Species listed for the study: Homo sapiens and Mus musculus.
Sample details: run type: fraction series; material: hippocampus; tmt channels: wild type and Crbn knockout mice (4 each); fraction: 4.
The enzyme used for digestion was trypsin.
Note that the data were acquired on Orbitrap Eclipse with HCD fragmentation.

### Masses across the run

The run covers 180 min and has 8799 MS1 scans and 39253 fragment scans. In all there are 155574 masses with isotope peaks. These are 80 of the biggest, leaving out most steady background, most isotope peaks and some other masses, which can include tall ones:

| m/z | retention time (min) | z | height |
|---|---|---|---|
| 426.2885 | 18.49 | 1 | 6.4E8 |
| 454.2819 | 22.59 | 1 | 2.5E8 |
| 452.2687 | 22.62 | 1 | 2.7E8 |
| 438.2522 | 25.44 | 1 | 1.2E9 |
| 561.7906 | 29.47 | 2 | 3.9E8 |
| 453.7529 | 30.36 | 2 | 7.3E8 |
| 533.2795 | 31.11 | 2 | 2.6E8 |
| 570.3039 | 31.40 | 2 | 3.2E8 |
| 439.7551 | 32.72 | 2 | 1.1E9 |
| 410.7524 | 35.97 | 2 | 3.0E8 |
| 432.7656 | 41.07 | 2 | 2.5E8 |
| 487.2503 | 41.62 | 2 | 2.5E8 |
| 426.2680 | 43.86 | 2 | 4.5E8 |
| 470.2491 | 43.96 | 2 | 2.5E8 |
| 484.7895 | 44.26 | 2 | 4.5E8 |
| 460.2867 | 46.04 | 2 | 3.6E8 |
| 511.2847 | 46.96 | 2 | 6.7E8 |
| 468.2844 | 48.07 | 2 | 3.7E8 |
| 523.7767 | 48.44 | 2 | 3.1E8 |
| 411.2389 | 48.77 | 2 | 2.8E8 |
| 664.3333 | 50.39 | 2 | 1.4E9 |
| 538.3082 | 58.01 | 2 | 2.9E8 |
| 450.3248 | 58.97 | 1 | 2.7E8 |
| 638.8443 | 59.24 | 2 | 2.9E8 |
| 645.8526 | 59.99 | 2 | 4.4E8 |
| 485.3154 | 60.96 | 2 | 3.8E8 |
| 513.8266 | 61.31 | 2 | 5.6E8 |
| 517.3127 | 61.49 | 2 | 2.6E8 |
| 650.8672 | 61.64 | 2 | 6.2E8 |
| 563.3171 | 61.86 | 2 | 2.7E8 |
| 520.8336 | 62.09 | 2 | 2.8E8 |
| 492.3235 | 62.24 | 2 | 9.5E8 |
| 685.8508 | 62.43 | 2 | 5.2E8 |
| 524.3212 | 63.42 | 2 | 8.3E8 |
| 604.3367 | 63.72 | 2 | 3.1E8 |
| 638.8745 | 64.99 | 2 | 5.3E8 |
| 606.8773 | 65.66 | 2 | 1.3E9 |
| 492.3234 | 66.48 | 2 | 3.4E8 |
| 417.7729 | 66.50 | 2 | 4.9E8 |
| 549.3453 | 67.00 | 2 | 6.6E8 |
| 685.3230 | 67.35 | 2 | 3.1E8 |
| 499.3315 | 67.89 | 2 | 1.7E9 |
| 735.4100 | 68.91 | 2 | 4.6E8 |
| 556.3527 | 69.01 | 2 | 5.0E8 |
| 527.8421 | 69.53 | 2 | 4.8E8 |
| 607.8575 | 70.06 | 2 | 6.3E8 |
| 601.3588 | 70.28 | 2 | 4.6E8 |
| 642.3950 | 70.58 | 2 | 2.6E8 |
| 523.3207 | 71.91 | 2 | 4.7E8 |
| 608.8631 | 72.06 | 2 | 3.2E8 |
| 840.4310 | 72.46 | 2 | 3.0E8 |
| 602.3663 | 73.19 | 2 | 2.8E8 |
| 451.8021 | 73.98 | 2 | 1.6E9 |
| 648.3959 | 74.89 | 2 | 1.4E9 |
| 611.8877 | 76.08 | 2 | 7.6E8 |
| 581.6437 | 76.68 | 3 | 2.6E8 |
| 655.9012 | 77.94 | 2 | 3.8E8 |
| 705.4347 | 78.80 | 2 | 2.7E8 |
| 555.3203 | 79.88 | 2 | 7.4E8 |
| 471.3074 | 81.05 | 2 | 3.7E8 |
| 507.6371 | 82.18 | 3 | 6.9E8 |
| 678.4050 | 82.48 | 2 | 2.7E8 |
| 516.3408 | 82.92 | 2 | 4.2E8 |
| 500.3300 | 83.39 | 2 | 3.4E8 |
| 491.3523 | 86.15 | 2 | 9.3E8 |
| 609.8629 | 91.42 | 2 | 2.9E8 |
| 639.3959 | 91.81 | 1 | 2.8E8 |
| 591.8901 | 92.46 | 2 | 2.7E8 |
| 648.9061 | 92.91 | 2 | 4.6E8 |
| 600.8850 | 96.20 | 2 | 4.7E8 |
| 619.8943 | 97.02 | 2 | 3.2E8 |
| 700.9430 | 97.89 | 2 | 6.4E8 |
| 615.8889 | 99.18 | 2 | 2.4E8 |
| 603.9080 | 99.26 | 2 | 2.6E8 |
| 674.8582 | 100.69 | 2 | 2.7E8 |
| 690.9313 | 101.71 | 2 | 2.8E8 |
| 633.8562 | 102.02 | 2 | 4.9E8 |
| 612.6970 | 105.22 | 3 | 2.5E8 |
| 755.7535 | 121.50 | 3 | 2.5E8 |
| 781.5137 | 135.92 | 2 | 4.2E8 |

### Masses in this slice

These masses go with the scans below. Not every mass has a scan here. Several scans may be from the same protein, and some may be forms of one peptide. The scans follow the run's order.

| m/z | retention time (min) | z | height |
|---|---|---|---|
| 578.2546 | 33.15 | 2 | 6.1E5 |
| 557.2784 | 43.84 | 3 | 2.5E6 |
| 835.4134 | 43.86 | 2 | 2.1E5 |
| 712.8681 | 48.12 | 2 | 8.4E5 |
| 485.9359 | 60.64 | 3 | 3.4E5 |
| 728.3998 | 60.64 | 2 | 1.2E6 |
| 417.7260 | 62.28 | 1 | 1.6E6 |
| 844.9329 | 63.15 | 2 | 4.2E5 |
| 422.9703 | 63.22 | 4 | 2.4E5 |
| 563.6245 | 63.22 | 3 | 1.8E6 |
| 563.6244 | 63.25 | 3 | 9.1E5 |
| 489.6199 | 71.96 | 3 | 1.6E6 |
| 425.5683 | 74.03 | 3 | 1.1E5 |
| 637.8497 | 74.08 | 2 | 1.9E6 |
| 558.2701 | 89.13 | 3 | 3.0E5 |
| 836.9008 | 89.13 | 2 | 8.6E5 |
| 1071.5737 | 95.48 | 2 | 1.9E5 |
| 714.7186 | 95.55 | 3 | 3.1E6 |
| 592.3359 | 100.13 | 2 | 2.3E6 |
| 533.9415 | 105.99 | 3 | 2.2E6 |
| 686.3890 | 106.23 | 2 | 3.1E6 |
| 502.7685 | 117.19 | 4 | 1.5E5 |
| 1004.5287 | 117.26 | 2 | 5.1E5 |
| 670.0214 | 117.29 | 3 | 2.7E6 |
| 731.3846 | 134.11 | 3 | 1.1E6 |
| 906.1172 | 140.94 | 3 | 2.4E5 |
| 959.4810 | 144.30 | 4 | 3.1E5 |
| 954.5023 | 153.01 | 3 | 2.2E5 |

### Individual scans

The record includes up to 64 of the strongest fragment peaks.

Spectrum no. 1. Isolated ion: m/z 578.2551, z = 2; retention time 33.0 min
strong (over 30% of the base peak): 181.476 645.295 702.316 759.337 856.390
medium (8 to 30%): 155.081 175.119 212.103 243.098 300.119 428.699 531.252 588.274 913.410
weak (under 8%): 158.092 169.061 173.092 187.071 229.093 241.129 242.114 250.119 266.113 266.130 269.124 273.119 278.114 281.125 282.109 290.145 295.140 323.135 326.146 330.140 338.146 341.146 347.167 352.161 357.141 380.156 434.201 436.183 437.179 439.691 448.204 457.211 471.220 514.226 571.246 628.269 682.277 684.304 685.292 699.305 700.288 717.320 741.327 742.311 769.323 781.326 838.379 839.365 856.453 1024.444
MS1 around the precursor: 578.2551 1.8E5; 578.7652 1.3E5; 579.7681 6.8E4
Proposed sequence: (+42.01)-AEGPGGGGPSGDR (prob. 0.99)
Peak assignments: y9 759.337; y8 702.316; y10 856.390; y7 645.295; y1 175.119; y6 588.274; y5 531.252; y10^2 428.699; b2 243.098; int GP 155.081; int GPG 212.103; b3 300.119; y11 913.410; int GPGG 269.124; int PGGGG 326.146; y3 347.167; b5-H2O 436.183; y9-H2O 741.327; y9-NH3 742.311; int EG 187.071; y4 434.201; y1-NH3 158.092; y5-NH3 514.226; int EG-H2O 169.061; y6-NH3 571.246; y7-NH3 628.269; b3-H2O 282.109; int PSGD 357.141; int GPS 242.114; y10-H2O 838.379; y3-NH3 330.140; y12-H2O 1024.444; int EGPG 341.146; y2-NH3 273.119; y8-NH3 685.292; int GGGG 229.093; y11-H2O^2 448.204; y10-NH3 839.365; y8-H2O 684.304; y11^2 457.211; y2 290.145

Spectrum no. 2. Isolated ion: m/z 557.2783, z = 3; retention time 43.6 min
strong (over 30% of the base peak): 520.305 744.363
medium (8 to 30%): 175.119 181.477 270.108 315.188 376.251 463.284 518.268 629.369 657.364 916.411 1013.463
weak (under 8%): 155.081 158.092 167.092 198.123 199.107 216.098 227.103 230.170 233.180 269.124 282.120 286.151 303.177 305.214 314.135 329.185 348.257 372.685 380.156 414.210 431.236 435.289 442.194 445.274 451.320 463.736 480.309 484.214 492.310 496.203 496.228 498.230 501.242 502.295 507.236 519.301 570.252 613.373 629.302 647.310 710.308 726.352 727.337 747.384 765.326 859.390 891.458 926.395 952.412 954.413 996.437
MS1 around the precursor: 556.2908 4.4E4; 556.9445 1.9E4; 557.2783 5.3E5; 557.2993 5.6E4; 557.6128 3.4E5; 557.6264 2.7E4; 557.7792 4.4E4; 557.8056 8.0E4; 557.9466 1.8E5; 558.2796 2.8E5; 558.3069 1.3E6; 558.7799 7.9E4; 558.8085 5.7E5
Proposed sequence: (+304.21)-ASGHPGDPESQQR (prob. 0.99)
Peak assignments: y6 744.363; b3 520.305; int PGD 270.108; y9 1013.463; a4 629.369; y4 518.268; b4 657.364; y8 916.411; b2 463.284; b1 376.251; y1 175.119; y6-NH3 727.337; y5 647.310; b4^2 329.185; intact tag 305.214; int PG 155.081; b7^2 463.736; y7 859.390; y6^2 372.685; y6-H2O 726.352; a3 492.310; y9^2 507.236; int PE 227.103; b3-H2O 502.295; a1 348.257; y2-NH3 286.151; y3 431.236; int PESQ 442.194; y2 303.177; y1-NH3 158.092; int PESQQ 570.252; int PE-CO 199.107; y5-H2O 629.302; y4-NH3 501.242; int SQ 216.098; a2 435.289; int PES 314.135; b2-H2O 445.274; int SGH 282.120; y3-NH3 414.210; y9-NH3 996.437; y9-H2O^2 498.230; int PGDPE 496.203

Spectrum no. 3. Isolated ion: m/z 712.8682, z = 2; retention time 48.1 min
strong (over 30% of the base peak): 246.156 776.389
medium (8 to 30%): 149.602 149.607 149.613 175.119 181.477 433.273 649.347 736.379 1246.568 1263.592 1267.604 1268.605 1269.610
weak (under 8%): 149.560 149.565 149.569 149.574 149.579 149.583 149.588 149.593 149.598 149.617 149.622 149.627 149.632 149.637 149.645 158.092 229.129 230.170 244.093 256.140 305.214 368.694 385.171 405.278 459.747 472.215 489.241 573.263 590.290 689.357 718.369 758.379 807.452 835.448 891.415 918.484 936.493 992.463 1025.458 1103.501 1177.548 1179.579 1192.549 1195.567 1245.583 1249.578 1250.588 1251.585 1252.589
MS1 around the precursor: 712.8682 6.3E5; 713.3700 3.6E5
Proposed sequence: (+304.21)-QTDSVTAGDAR (prob. 0.99)
Peak assignments: y2 246.156; y8 776.389; y1 175.119; b1 433.273; b3 649.347; b4 736.379; y2-NH3 229.129; y10 992.463; b5 835.448; b9 1179.579; y1-NH3 158.092; a1 405.278; y9 891.415; y5 489.241; b4-H2O 718.369; y6 590.290; intact tag 305.214; int AGD 244.093; a5 807.452; y8-H2O 758.379; y7 689.357; b6 936.493; y5-NH3 472.215; y6-NH3 573.263; b6-H2O 918.484

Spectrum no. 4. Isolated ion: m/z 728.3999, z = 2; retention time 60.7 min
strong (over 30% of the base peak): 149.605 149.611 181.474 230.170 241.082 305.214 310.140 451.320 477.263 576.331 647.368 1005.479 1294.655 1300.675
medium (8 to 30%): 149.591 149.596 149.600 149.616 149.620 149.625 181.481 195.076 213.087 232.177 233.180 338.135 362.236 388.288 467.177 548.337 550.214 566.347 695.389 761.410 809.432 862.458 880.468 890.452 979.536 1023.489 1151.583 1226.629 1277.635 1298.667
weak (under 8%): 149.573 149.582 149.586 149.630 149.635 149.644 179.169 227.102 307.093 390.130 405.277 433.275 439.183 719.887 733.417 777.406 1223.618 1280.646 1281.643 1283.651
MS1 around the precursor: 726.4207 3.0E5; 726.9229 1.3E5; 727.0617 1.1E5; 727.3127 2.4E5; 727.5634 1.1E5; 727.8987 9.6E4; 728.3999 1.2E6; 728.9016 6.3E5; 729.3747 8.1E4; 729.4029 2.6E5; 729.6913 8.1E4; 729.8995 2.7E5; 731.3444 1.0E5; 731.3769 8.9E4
Proposed sequence: (+304.21)-GDVANEDK(+304.21) (prob. 0.99)
Peak assignments: b2 477.263; y1 451.320; b3 576.331; intact tag 305.214; b7 1005.479; b4 647.368; y4 809.432; b5 761.410; y2 566.347; b6 890.452; y5 880.468; y6 979.536; y3 695.389; b1 362.236; y5-H2O 862.458; a3 548.337; parent-NH3^2 719.887; a5 733.417

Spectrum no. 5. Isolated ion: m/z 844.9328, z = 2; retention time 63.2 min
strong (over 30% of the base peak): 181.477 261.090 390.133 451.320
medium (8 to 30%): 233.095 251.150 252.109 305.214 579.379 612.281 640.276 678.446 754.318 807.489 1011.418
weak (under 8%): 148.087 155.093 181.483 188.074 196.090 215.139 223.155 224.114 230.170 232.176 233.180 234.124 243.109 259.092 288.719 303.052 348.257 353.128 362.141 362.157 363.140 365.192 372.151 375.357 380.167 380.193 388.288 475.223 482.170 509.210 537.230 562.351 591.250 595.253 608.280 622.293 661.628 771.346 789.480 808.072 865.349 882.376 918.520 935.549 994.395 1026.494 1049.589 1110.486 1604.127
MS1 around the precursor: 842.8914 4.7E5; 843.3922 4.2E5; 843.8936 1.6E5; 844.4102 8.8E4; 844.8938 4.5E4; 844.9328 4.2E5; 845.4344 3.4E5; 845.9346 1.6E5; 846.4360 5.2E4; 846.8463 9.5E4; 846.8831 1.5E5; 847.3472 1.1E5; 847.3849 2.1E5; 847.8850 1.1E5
Proposed sequence: MEELHNQEVQK(+304.21) (prob. 0.99)
Peak assignments: b2 261.090; y1 451.320; b3 390.133; a5 612.281; int HN 252.109; y2 579.379; y3 678.446; a2 233.095; b5 640.276; y4 807.489; int LH 251.150; intact tag 305.214; b6 754.318; b8 1011.418; y6 1049.589; y2-NH3 562.351; b7 882.376; int HNQE 509.210; int NQE 372.151; int LH-CO 223.155; int HNQ 380.167; y5 935.549; y5-NH3 918.520; int ELH 380.193; int NQ 243.109; int EE 259.092; y4-H2O 789.480; int HN-CO 224.114; b7-NH3 865.349; b8-NH3 994.395; b9 1110.486; int LHN 365.192; a3 362.141

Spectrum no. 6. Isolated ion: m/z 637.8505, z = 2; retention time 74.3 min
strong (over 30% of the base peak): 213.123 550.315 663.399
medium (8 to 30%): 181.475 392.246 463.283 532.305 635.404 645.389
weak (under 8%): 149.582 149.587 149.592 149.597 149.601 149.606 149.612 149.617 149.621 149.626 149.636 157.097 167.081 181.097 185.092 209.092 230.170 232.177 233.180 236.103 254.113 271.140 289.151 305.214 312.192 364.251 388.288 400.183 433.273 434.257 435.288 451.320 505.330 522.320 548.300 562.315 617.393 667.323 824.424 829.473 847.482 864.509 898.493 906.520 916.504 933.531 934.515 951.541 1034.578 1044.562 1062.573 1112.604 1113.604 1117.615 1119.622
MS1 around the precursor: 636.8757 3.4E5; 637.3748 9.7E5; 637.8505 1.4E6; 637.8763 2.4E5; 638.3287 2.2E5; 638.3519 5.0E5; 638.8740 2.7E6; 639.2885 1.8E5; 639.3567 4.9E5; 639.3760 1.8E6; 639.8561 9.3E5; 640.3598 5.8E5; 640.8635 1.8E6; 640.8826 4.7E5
Proposed sequence: (+304.21)-SASLPSSQPP (prob. 0.99)
Peak assignments: y2 213.123; b3 550.315; b4 663.399; a4 635.404; b4-H2O 645.389; b3-H2O 532.305; b2 463.283; b1 392.246; intact tag 305.214; b7-H2O 916.504; int PS 185.092; a3 522.320; b6 847.482; int PSSQ 400.183; b7 934.515; b8 1062.573; int PS-CO 157.097; a8 1034.578; a2 435.288; a7 906.520; b6-H2O 829.473; b8-H2O 1044.562; int PS-H2O 167.081; a1 364.251

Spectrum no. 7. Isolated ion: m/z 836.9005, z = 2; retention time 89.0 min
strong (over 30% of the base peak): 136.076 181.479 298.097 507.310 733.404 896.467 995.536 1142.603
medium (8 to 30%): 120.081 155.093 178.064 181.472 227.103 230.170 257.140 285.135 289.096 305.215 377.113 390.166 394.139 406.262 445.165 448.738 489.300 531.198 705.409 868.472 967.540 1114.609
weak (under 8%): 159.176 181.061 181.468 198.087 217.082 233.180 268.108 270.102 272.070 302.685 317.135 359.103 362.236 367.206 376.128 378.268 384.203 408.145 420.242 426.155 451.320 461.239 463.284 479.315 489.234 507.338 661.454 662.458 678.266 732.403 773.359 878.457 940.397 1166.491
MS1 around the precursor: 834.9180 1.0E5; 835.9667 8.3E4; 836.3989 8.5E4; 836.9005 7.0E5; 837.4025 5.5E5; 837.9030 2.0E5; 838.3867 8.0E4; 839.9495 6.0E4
Proposed sequence: (+304.21)-TTPEYVFHC(+57.02)QS (prob. 0.99)
Peak assignments: b4 733.404; b5 896.467; b6 995.536; b2 507.310; Y immonium 136.076; b7 1142.603; int HC(+57.02) 298.097; b1 406.262; int FH 285.135; y4 531.198; a5 868.472; F immonium 120.081; int PEY 390.166; int C(+57.02)Q 289.096; a6 967.540; intact tag 305.215; y3 394.139; a4 705.409; a7 1114.609; int FH-CO 257.140; int PE 227.103; int FHC(+57.02) 445.165; y3-NH3 377.113; b2-H2O 489.300; int PEYV 489.234; y5 678.266; y3-H2O 376.128; a2 479.315; int PEYVFH 773.359; int HC(+57.02)-CO 270.102; a1 378.268; y2-NH3 217.082; int VFH 384.203; y9 1166.491; y7 940.397; int HC(+57.02)Q 426.155; b5-H2O 878.457

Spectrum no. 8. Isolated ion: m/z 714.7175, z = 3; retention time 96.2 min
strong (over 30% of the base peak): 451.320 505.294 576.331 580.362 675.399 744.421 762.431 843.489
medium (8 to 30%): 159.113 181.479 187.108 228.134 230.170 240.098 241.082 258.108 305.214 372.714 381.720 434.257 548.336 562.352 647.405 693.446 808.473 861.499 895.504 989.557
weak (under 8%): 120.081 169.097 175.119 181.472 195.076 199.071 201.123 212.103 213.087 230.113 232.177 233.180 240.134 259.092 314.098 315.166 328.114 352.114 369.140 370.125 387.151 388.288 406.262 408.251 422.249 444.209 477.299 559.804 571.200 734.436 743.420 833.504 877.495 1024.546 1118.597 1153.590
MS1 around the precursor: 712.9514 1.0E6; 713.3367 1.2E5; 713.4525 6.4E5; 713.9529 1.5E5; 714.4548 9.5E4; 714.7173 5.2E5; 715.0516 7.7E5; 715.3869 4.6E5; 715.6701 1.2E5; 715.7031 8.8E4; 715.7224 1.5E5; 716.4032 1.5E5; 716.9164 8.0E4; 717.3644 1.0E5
Proposed sequence: (+304.21)-EAAVSVQEESDLEK(+304.21) (prob. 0.99)
Peak assignments: b3 576.331; b5 762.431; b5-H2O 744.421; y1 451.320; b4 675.399; y2 580.362; b2 505.294; b6-H2O 843.489; int EE-H2O 241.082; b1 434.257; y3 693.446; int QE 258.108; b6 861.499; y5 895.504; intact tag 305.214; y4 808.473; b7 989.557; int VS 187.108; int VS-CO 159.113; y2-H2O 562.352; a4 647.405; a3 548.336; int VQ 228.134; int QE-H2O 240.098; a6 833.504; int VS-H2O 169.097; int EE 259.092; int QE-CO 230.113; int QEE-H2O 369.140; y6 1024.546; int QEE 387.151; int SVQ 315.166; a5 734.436; y7 1153.590; a1 406.262; a2 477.299; b8 1118.597; int SVQE 444.209; y5-H2O 877.495

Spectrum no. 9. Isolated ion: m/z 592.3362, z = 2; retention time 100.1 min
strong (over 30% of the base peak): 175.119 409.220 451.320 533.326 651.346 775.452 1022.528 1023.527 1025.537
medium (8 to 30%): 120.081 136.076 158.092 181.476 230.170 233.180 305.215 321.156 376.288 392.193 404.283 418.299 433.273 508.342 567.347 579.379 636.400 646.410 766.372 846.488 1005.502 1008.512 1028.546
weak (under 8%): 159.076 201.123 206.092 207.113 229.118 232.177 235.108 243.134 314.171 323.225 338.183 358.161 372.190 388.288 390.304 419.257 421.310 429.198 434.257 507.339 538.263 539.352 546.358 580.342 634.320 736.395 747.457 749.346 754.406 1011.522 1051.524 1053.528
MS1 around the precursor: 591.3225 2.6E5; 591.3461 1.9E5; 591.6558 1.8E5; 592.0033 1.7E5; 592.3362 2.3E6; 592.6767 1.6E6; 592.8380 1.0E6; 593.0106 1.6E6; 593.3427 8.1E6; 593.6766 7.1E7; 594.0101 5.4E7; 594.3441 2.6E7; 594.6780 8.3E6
Proposed sequence: (+304.21)-LDLEAYR (prob. 0.99)
Peak assignments: y5 651.346; y1 175.119; y3 409.220; b2 533.326; b4 775.452; Y immonium 136.076; b3 646.410; y2-NH3 321.156; intact tag 305.215; b5 846.488; y1-NH3 158.092; b1 418.299; y3-NH3 392.193; y6 766.372; int AY-CO 207.113; y2 338.183; int DLE 358.161; int DL-CO 201.123; y6-NH3 749.346; int DL 229.118; a4 747.457; int LE 243.134; int LEA 314.171; int DLEA 429.198; int AY 235.108; y4 538.263; a1 390.304; y5-NH3 634.320

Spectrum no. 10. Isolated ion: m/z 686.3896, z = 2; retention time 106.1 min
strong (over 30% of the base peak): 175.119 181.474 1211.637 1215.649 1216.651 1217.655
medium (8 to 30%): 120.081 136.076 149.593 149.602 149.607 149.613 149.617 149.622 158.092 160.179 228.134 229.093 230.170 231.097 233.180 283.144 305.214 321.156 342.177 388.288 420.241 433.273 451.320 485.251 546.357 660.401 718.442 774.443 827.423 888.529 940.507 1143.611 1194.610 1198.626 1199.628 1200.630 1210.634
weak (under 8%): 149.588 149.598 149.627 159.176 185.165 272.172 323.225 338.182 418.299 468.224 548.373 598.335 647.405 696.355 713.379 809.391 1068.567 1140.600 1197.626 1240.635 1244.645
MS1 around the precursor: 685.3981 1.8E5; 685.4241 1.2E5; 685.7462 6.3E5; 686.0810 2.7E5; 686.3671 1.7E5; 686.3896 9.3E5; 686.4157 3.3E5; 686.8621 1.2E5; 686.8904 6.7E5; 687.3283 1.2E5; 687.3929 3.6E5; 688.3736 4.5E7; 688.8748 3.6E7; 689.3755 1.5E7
Proposed sequence: (+304.21)-QINNIFYR (prob. 0.99)
Peak assignments: y1 175.119; b1 433.273; b4 774.443; intact tag 305.214; Y immonium 136.076; F immonium 120.081; int INN 342.177; b2 546.357; y2-NH3 321.156; b3 660.401; y1-NH3 158.092; y3 485.251; y6-NH3 809.391; y2 338.182; y3-NH3 468.224; y4 598.335

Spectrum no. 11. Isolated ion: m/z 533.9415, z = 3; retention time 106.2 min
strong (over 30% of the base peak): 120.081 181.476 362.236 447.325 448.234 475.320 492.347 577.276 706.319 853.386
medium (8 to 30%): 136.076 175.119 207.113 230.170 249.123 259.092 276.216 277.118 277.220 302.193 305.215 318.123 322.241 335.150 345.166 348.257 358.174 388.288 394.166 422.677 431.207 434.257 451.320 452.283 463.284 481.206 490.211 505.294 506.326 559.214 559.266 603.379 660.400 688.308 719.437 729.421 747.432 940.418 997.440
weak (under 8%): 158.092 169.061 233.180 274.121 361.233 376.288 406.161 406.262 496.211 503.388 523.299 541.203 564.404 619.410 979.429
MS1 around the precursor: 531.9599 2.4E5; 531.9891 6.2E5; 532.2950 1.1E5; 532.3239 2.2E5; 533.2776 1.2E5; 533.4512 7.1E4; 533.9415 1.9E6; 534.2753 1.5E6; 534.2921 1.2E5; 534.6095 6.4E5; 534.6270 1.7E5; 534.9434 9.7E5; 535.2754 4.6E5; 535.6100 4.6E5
Proposed sequence: (+304.21)-GLQGSFEELC(+57.02)R (prob. 0.99)
Peak assignments: b2 475.320; b1 362.236; F immonium 120.081; y5 706.319; y4 577.276; y3 448.234; y6 853.386; a2 447.325; y8 997.440; y1 175.119; b3 603.379; b4 660.400; y2-NH3 318.123; intact tag 305.215; b5-H2O 729.421; y2 335.150; y5-H2O 688.308; b5 747.432; y7 940.418; int FE 277.118; y4-H2O 559.266; int FE-CO 249.123; a5 719.437; int EE 259.092; y3-NH3 431.207; y1-NH3 158.092; y8-H2O 979.429; int FEE 406.161; int LC(+57.02) 274.121

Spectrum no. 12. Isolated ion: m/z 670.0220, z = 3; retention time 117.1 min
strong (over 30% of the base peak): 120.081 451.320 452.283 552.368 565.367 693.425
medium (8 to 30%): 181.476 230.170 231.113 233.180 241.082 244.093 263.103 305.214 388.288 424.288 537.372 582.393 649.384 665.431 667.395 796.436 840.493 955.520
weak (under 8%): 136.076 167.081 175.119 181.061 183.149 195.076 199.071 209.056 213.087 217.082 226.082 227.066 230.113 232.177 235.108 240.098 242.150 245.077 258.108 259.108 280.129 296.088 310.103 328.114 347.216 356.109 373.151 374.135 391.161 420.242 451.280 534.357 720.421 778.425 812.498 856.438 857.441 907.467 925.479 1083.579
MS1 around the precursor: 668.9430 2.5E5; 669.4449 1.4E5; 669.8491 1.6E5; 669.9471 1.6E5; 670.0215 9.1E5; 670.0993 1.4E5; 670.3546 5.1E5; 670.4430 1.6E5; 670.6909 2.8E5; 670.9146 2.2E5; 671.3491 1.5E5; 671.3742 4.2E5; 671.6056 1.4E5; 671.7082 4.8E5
Proposed sequence: (+304.21)-FIQFDQEEDTK(+304.21) (prob. 0.99)
Peak assignments: b1 452.283; b2 565.367; b3 693.425; y1 451.320; F immonium 120.081; y2 552.368; y3 667.395; a1 424.288; intact tag 305.214; b5 955.520; y4 796.436; int FD 263.103; int DQ 244.093; a3 665.431; a2 537.372; y3-H2O 649.384; b4 840.493; y4-H2O 778.425; int QFD 391.161; a4 812.498; y5 925.479; int ED-H2O 227.066; int QE 258.108; int QE-H2O 240.098; int FD-CO 235.108; y5-H2O 907.467; y2-H2O 534.357; int DT 217.082; int QE-CO 230.113; int ED 245.077; int DT-H2O 199.071; b6 1083.579; int IQ 242.150

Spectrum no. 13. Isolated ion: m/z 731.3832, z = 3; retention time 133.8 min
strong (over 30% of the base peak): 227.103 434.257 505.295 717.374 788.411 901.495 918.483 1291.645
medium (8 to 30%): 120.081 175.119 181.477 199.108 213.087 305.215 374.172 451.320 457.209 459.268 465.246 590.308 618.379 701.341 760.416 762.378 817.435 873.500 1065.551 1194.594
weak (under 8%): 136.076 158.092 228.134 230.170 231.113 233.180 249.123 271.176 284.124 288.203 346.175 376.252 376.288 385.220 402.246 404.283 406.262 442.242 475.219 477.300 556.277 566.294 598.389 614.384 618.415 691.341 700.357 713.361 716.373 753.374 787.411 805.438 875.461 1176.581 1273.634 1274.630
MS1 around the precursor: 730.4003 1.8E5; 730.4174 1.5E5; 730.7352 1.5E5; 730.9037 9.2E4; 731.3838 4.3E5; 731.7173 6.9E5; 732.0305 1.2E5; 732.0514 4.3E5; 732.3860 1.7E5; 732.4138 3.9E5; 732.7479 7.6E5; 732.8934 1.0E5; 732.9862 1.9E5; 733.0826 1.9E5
Proposed sequence: (+304.21)-EAPDALPEFTVQMGNLR (prob. 0.99)
Peak assignments: b4 717.374; b5 788.411; b2 505.295; y11 1291.645; int PE 227.103; b1 434.257; b6 901.495; y8 918.483; y9 1065.551; int PE-CO 199.108; y7 817.435; F immonium 120.081; y5 590.308; y10 1194.594; y1 175.119; y4 459.268; a5 760.416; int PD 213.087; int PEF 374.172; intact tag 305.215; a6 873.500; y6-NH3 701.341; int APD 284.124; a2 477.300; int PEFT 475.219; a1 406.262; y11-NH3 1274.630; y10-H2O 1176.581; y2 288.203; int VQ 228.134; y11-H2O 1273.634; int FT-H2O 231.113; int FT 249.123; y3 402.246; y2-NH3 271.176; y4-NH3 442.242; y3-NH3 385.220; y1-NH3 158.092

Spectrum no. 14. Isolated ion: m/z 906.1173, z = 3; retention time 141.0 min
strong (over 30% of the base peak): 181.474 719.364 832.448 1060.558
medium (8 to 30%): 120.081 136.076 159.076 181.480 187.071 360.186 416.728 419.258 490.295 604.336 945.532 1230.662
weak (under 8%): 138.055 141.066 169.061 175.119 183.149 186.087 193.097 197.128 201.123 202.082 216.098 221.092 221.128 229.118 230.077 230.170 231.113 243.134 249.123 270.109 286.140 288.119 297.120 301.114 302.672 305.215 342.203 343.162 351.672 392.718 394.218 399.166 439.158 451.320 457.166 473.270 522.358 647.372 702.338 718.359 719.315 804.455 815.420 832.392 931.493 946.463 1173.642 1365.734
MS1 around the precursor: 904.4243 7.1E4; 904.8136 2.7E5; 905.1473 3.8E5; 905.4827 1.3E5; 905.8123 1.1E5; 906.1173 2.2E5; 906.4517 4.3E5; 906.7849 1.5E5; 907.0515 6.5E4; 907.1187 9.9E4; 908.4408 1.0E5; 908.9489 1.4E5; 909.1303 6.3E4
Proposed sequence: (+304.21)-NANDLLDIGYVGSNSQGQFTGEL (prob. 0.90)
Peak assignments: b4 719.364; b7 1060.558; b5 832.448; Y immonium 136.076; b1 419.258; b9 1230.662; b6 945.532; int TG 159.076; b2 490.295; b3 604.336; F immonium 120.081; int GE 187.071; y2-H2O 243.134; int DL-CO 201.123; int DL 229.118; intact tag 305.215; b5-NH3 815.420; int AN 186.087; int TG-H2O 141.066; int FT 249.123; int DLL 342.203; int TGE 288.119; b2-NH3 473.270; b8 1173.642; b4-NH3 702.338; int ND 230.077; int DIG 286.140; int GY-CO 193.097; int AND 301.114; int SQ 216.098; int SN 202.082; int GE-H2O 169.061; a5 804.455; int FT-CO 221.128; int NDL 343.162; int FT-H2O 231.113; int GY 221.092; int TGE-H2O 270.109

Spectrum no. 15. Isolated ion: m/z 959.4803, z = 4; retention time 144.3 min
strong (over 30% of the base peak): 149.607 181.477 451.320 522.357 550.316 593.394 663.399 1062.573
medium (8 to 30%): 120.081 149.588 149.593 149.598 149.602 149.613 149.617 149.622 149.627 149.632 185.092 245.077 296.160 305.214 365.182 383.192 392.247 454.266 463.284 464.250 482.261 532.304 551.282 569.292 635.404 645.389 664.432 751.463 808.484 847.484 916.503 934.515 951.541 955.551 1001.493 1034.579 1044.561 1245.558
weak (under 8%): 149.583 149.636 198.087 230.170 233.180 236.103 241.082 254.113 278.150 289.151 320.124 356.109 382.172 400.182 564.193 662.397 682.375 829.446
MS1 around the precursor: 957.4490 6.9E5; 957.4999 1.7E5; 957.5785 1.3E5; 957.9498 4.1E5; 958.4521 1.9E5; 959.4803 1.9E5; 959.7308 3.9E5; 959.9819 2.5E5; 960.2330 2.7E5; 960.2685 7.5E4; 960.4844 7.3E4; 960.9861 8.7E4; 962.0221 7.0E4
Against scan 6, the neutral mass is about 2560.21 Da heavier. Recurring here: that scan's b1, b2, b3, b4, b6, b7 and b8.
Proposed sequence: (+304.21)-SASLPSSQPPTSVSLFGDEDEEDSLFGSAAAK(+304.21) (prob. 0.90)
Peak assignments: b4 663.399; y1 451.320; b3 550.316; y2 522.357; b8 1062.573; y3 593.394; y6 808.484; b4-H2O 645.389; a4 635.404; b8-H2O 1044.561; y7 955.551; int PPT 296.160; a8 1034.579; F immonium 120.081; b2 463.284; b1 392.247; intact tag 305.214; y4 664.432; int DE 245.077; int PPTS 383.192; b7-H2O 916.503; y5 751.463; int PPTSVS 569.292; b7 934.515; b3-H2O 532.304; b6 847.484; int PS 185.092; int PPTSV 482.261; int PSSQ 400.182; int PPT-H2O 278.150; int FGD 320.124

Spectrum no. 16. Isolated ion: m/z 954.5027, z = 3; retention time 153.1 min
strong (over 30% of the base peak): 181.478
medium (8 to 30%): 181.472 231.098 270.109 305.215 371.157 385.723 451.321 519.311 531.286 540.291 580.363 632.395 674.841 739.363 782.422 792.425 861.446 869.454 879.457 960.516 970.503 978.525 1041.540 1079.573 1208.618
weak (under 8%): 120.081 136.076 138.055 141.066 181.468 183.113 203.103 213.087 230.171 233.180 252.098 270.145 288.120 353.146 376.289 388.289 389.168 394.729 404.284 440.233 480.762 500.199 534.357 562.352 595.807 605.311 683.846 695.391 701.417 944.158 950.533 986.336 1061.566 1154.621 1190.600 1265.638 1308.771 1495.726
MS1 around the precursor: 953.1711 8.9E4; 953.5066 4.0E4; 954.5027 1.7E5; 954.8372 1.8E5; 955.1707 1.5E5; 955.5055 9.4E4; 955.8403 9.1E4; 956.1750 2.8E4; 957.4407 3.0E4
Proposed sequence: (+304.21)-VDLC(+57.02)SVTEGTEVILATSSDEK(+304.21) (prob. 0.99)
Peak assignments: b6 978.525; b5 879.457; b4 792.425; b5-H2O 861.446; b2 519.311; y1 451.321; y2 580.363; b3 632.395; y5 869.454; y4 782.422; b6-H2O 960.516; b8 1208.618; y6 970.503; b7 1079.573; y7 1041.540; int TEG-H2O 270.109; intact tag 305.215; int TE 231.098; y3 695.391; y8 1154.621; b7-H2O 1061.566; int TEG 288.120; b9 1265.638; int TE-H2O 213.087; b1 404.284; b8-H2O 1190.600; b11 1495.726; a6 950.533; int TEGT 389.168; int TE-CO 203.103; a1 376.289; y2-H2O 562.352

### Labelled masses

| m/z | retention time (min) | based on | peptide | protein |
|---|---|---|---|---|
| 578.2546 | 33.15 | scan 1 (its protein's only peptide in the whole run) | (+42.01)-AEGPGGGGPSGDR | Dgkz (rests on one peptide) |
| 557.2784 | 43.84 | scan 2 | (+304.21)-ASGHPGDPESQQR | Tln1 |
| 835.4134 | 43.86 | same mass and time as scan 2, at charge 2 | (+304.21)-ASGHPGDPESQQR | Tln1 |
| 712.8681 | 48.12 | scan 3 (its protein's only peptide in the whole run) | (+304.21)-QTDSVTAGDAR | Atg4c (rests on one peptide) |
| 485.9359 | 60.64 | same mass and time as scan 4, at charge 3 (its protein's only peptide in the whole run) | (+304.21)-GDVANEDK(+304.21) | Mpdz (rests on one peptide) |
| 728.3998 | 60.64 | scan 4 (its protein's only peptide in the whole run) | (+304.21)-GDVANEDK(+304.21) | Mpdz (rests on one peptide) |
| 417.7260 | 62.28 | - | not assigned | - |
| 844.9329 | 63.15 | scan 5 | MEELHNQEVQK(+304.21) | Nono |
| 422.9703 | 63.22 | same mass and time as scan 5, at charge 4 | MEELHNQEVQK(+304.21) | Nono |
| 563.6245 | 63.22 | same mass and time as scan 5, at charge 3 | MEELHNQEVQK(+304.21) | Nono |
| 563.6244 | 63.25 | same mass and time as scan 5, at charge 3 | MEELHNQEVQK(+304.21) | Nono |
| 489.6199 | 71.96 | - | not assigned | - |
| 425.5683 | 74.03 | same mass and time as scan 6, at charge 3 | (+304.21)-SASLPSSQPP | Washc2 |
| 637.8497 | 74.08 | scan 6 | (+304.21)-SASLPSSQPP | Washc2 |
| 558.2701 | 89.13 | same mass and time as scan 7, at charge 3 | (+304.21)-TTPEYVFHC(+57.02)QS | Dync1i2 (or a close relative) |
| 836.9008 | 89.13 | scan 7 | (+304.21)-TTPEYVFHC(+57.02)QS | Dync1i2 (or a close relative) |
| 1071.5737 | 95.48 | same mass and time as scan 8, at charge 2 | (+304.21)-EAAVSVQEESDLEK(+304.21) | Dync1i2 |
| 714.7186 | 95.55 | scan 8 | (+304.21)-EAAVSVQEESDLEK(+304.21) | Dync1i2 |
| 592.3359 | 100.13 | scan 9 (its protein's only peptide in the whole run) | (+304.21)-LDLEAYR | Terf2ip (rests on one peptide) |
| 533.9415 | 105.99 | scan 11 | (+304.21)-GLQGSFEELC(+57.02)R | Acsl1 |
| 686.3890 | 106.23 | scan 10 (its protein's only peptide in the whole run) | (+304.21)-QINNIFYR | Ppp2r5c (rests on one peptide) |
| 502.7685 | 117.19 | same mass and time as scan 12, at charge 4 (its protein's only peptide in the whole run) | (+304.21)-FIQFDQEEDTK(+304.21) | Ufsp2 (rests on one peptide) |
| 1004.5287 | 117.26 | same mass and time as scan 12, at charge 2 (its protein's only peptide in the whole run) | (+304.21)-FIQFDQEEDTK(+304.21) | Ufsp2 (rests on one peptide) |
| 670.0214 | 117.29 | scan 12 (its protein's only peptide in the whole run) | (+304.21)-FIQFDQEEDTK(+304.21) | Ufsp2 (rests on one peptide) |
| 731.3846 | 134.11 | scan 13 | (+304.21)-EAPDALPEFTVQMGNLR | Plxnb1 |
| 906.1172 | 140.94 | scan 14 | (+304.21)-NANDLLDIGYVGSNSQGQFTGEL | Robo2 |
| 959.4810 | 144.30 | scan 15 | (+304.21)-SASLPSSQPPTSVSLFGDEDEEDSLFGSAAAK(+304.21) | Washc2 |
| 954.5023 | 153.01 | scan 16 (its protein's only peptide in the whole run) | (+304.21)-VDLC(+57.02)SVTEGTEVILATSSDEK(+304.21) | Ift25 (rests on one peptide) |

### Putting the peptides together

- Scans 6 and 15: 2 peptides of WASH complex subunit 2 (Washc2, Q6PGL7). These scans cover residues 552-583 of its 1334 residues.
- Scans 7 and 8: 2 peptides of Cytoplasmic dynein 1 intermediate chain 2 (Dync1i2, O88487). These scans cover residues 42-55 and 297-307 of its 612 residues. 1 of the peptides could also come from a close relative.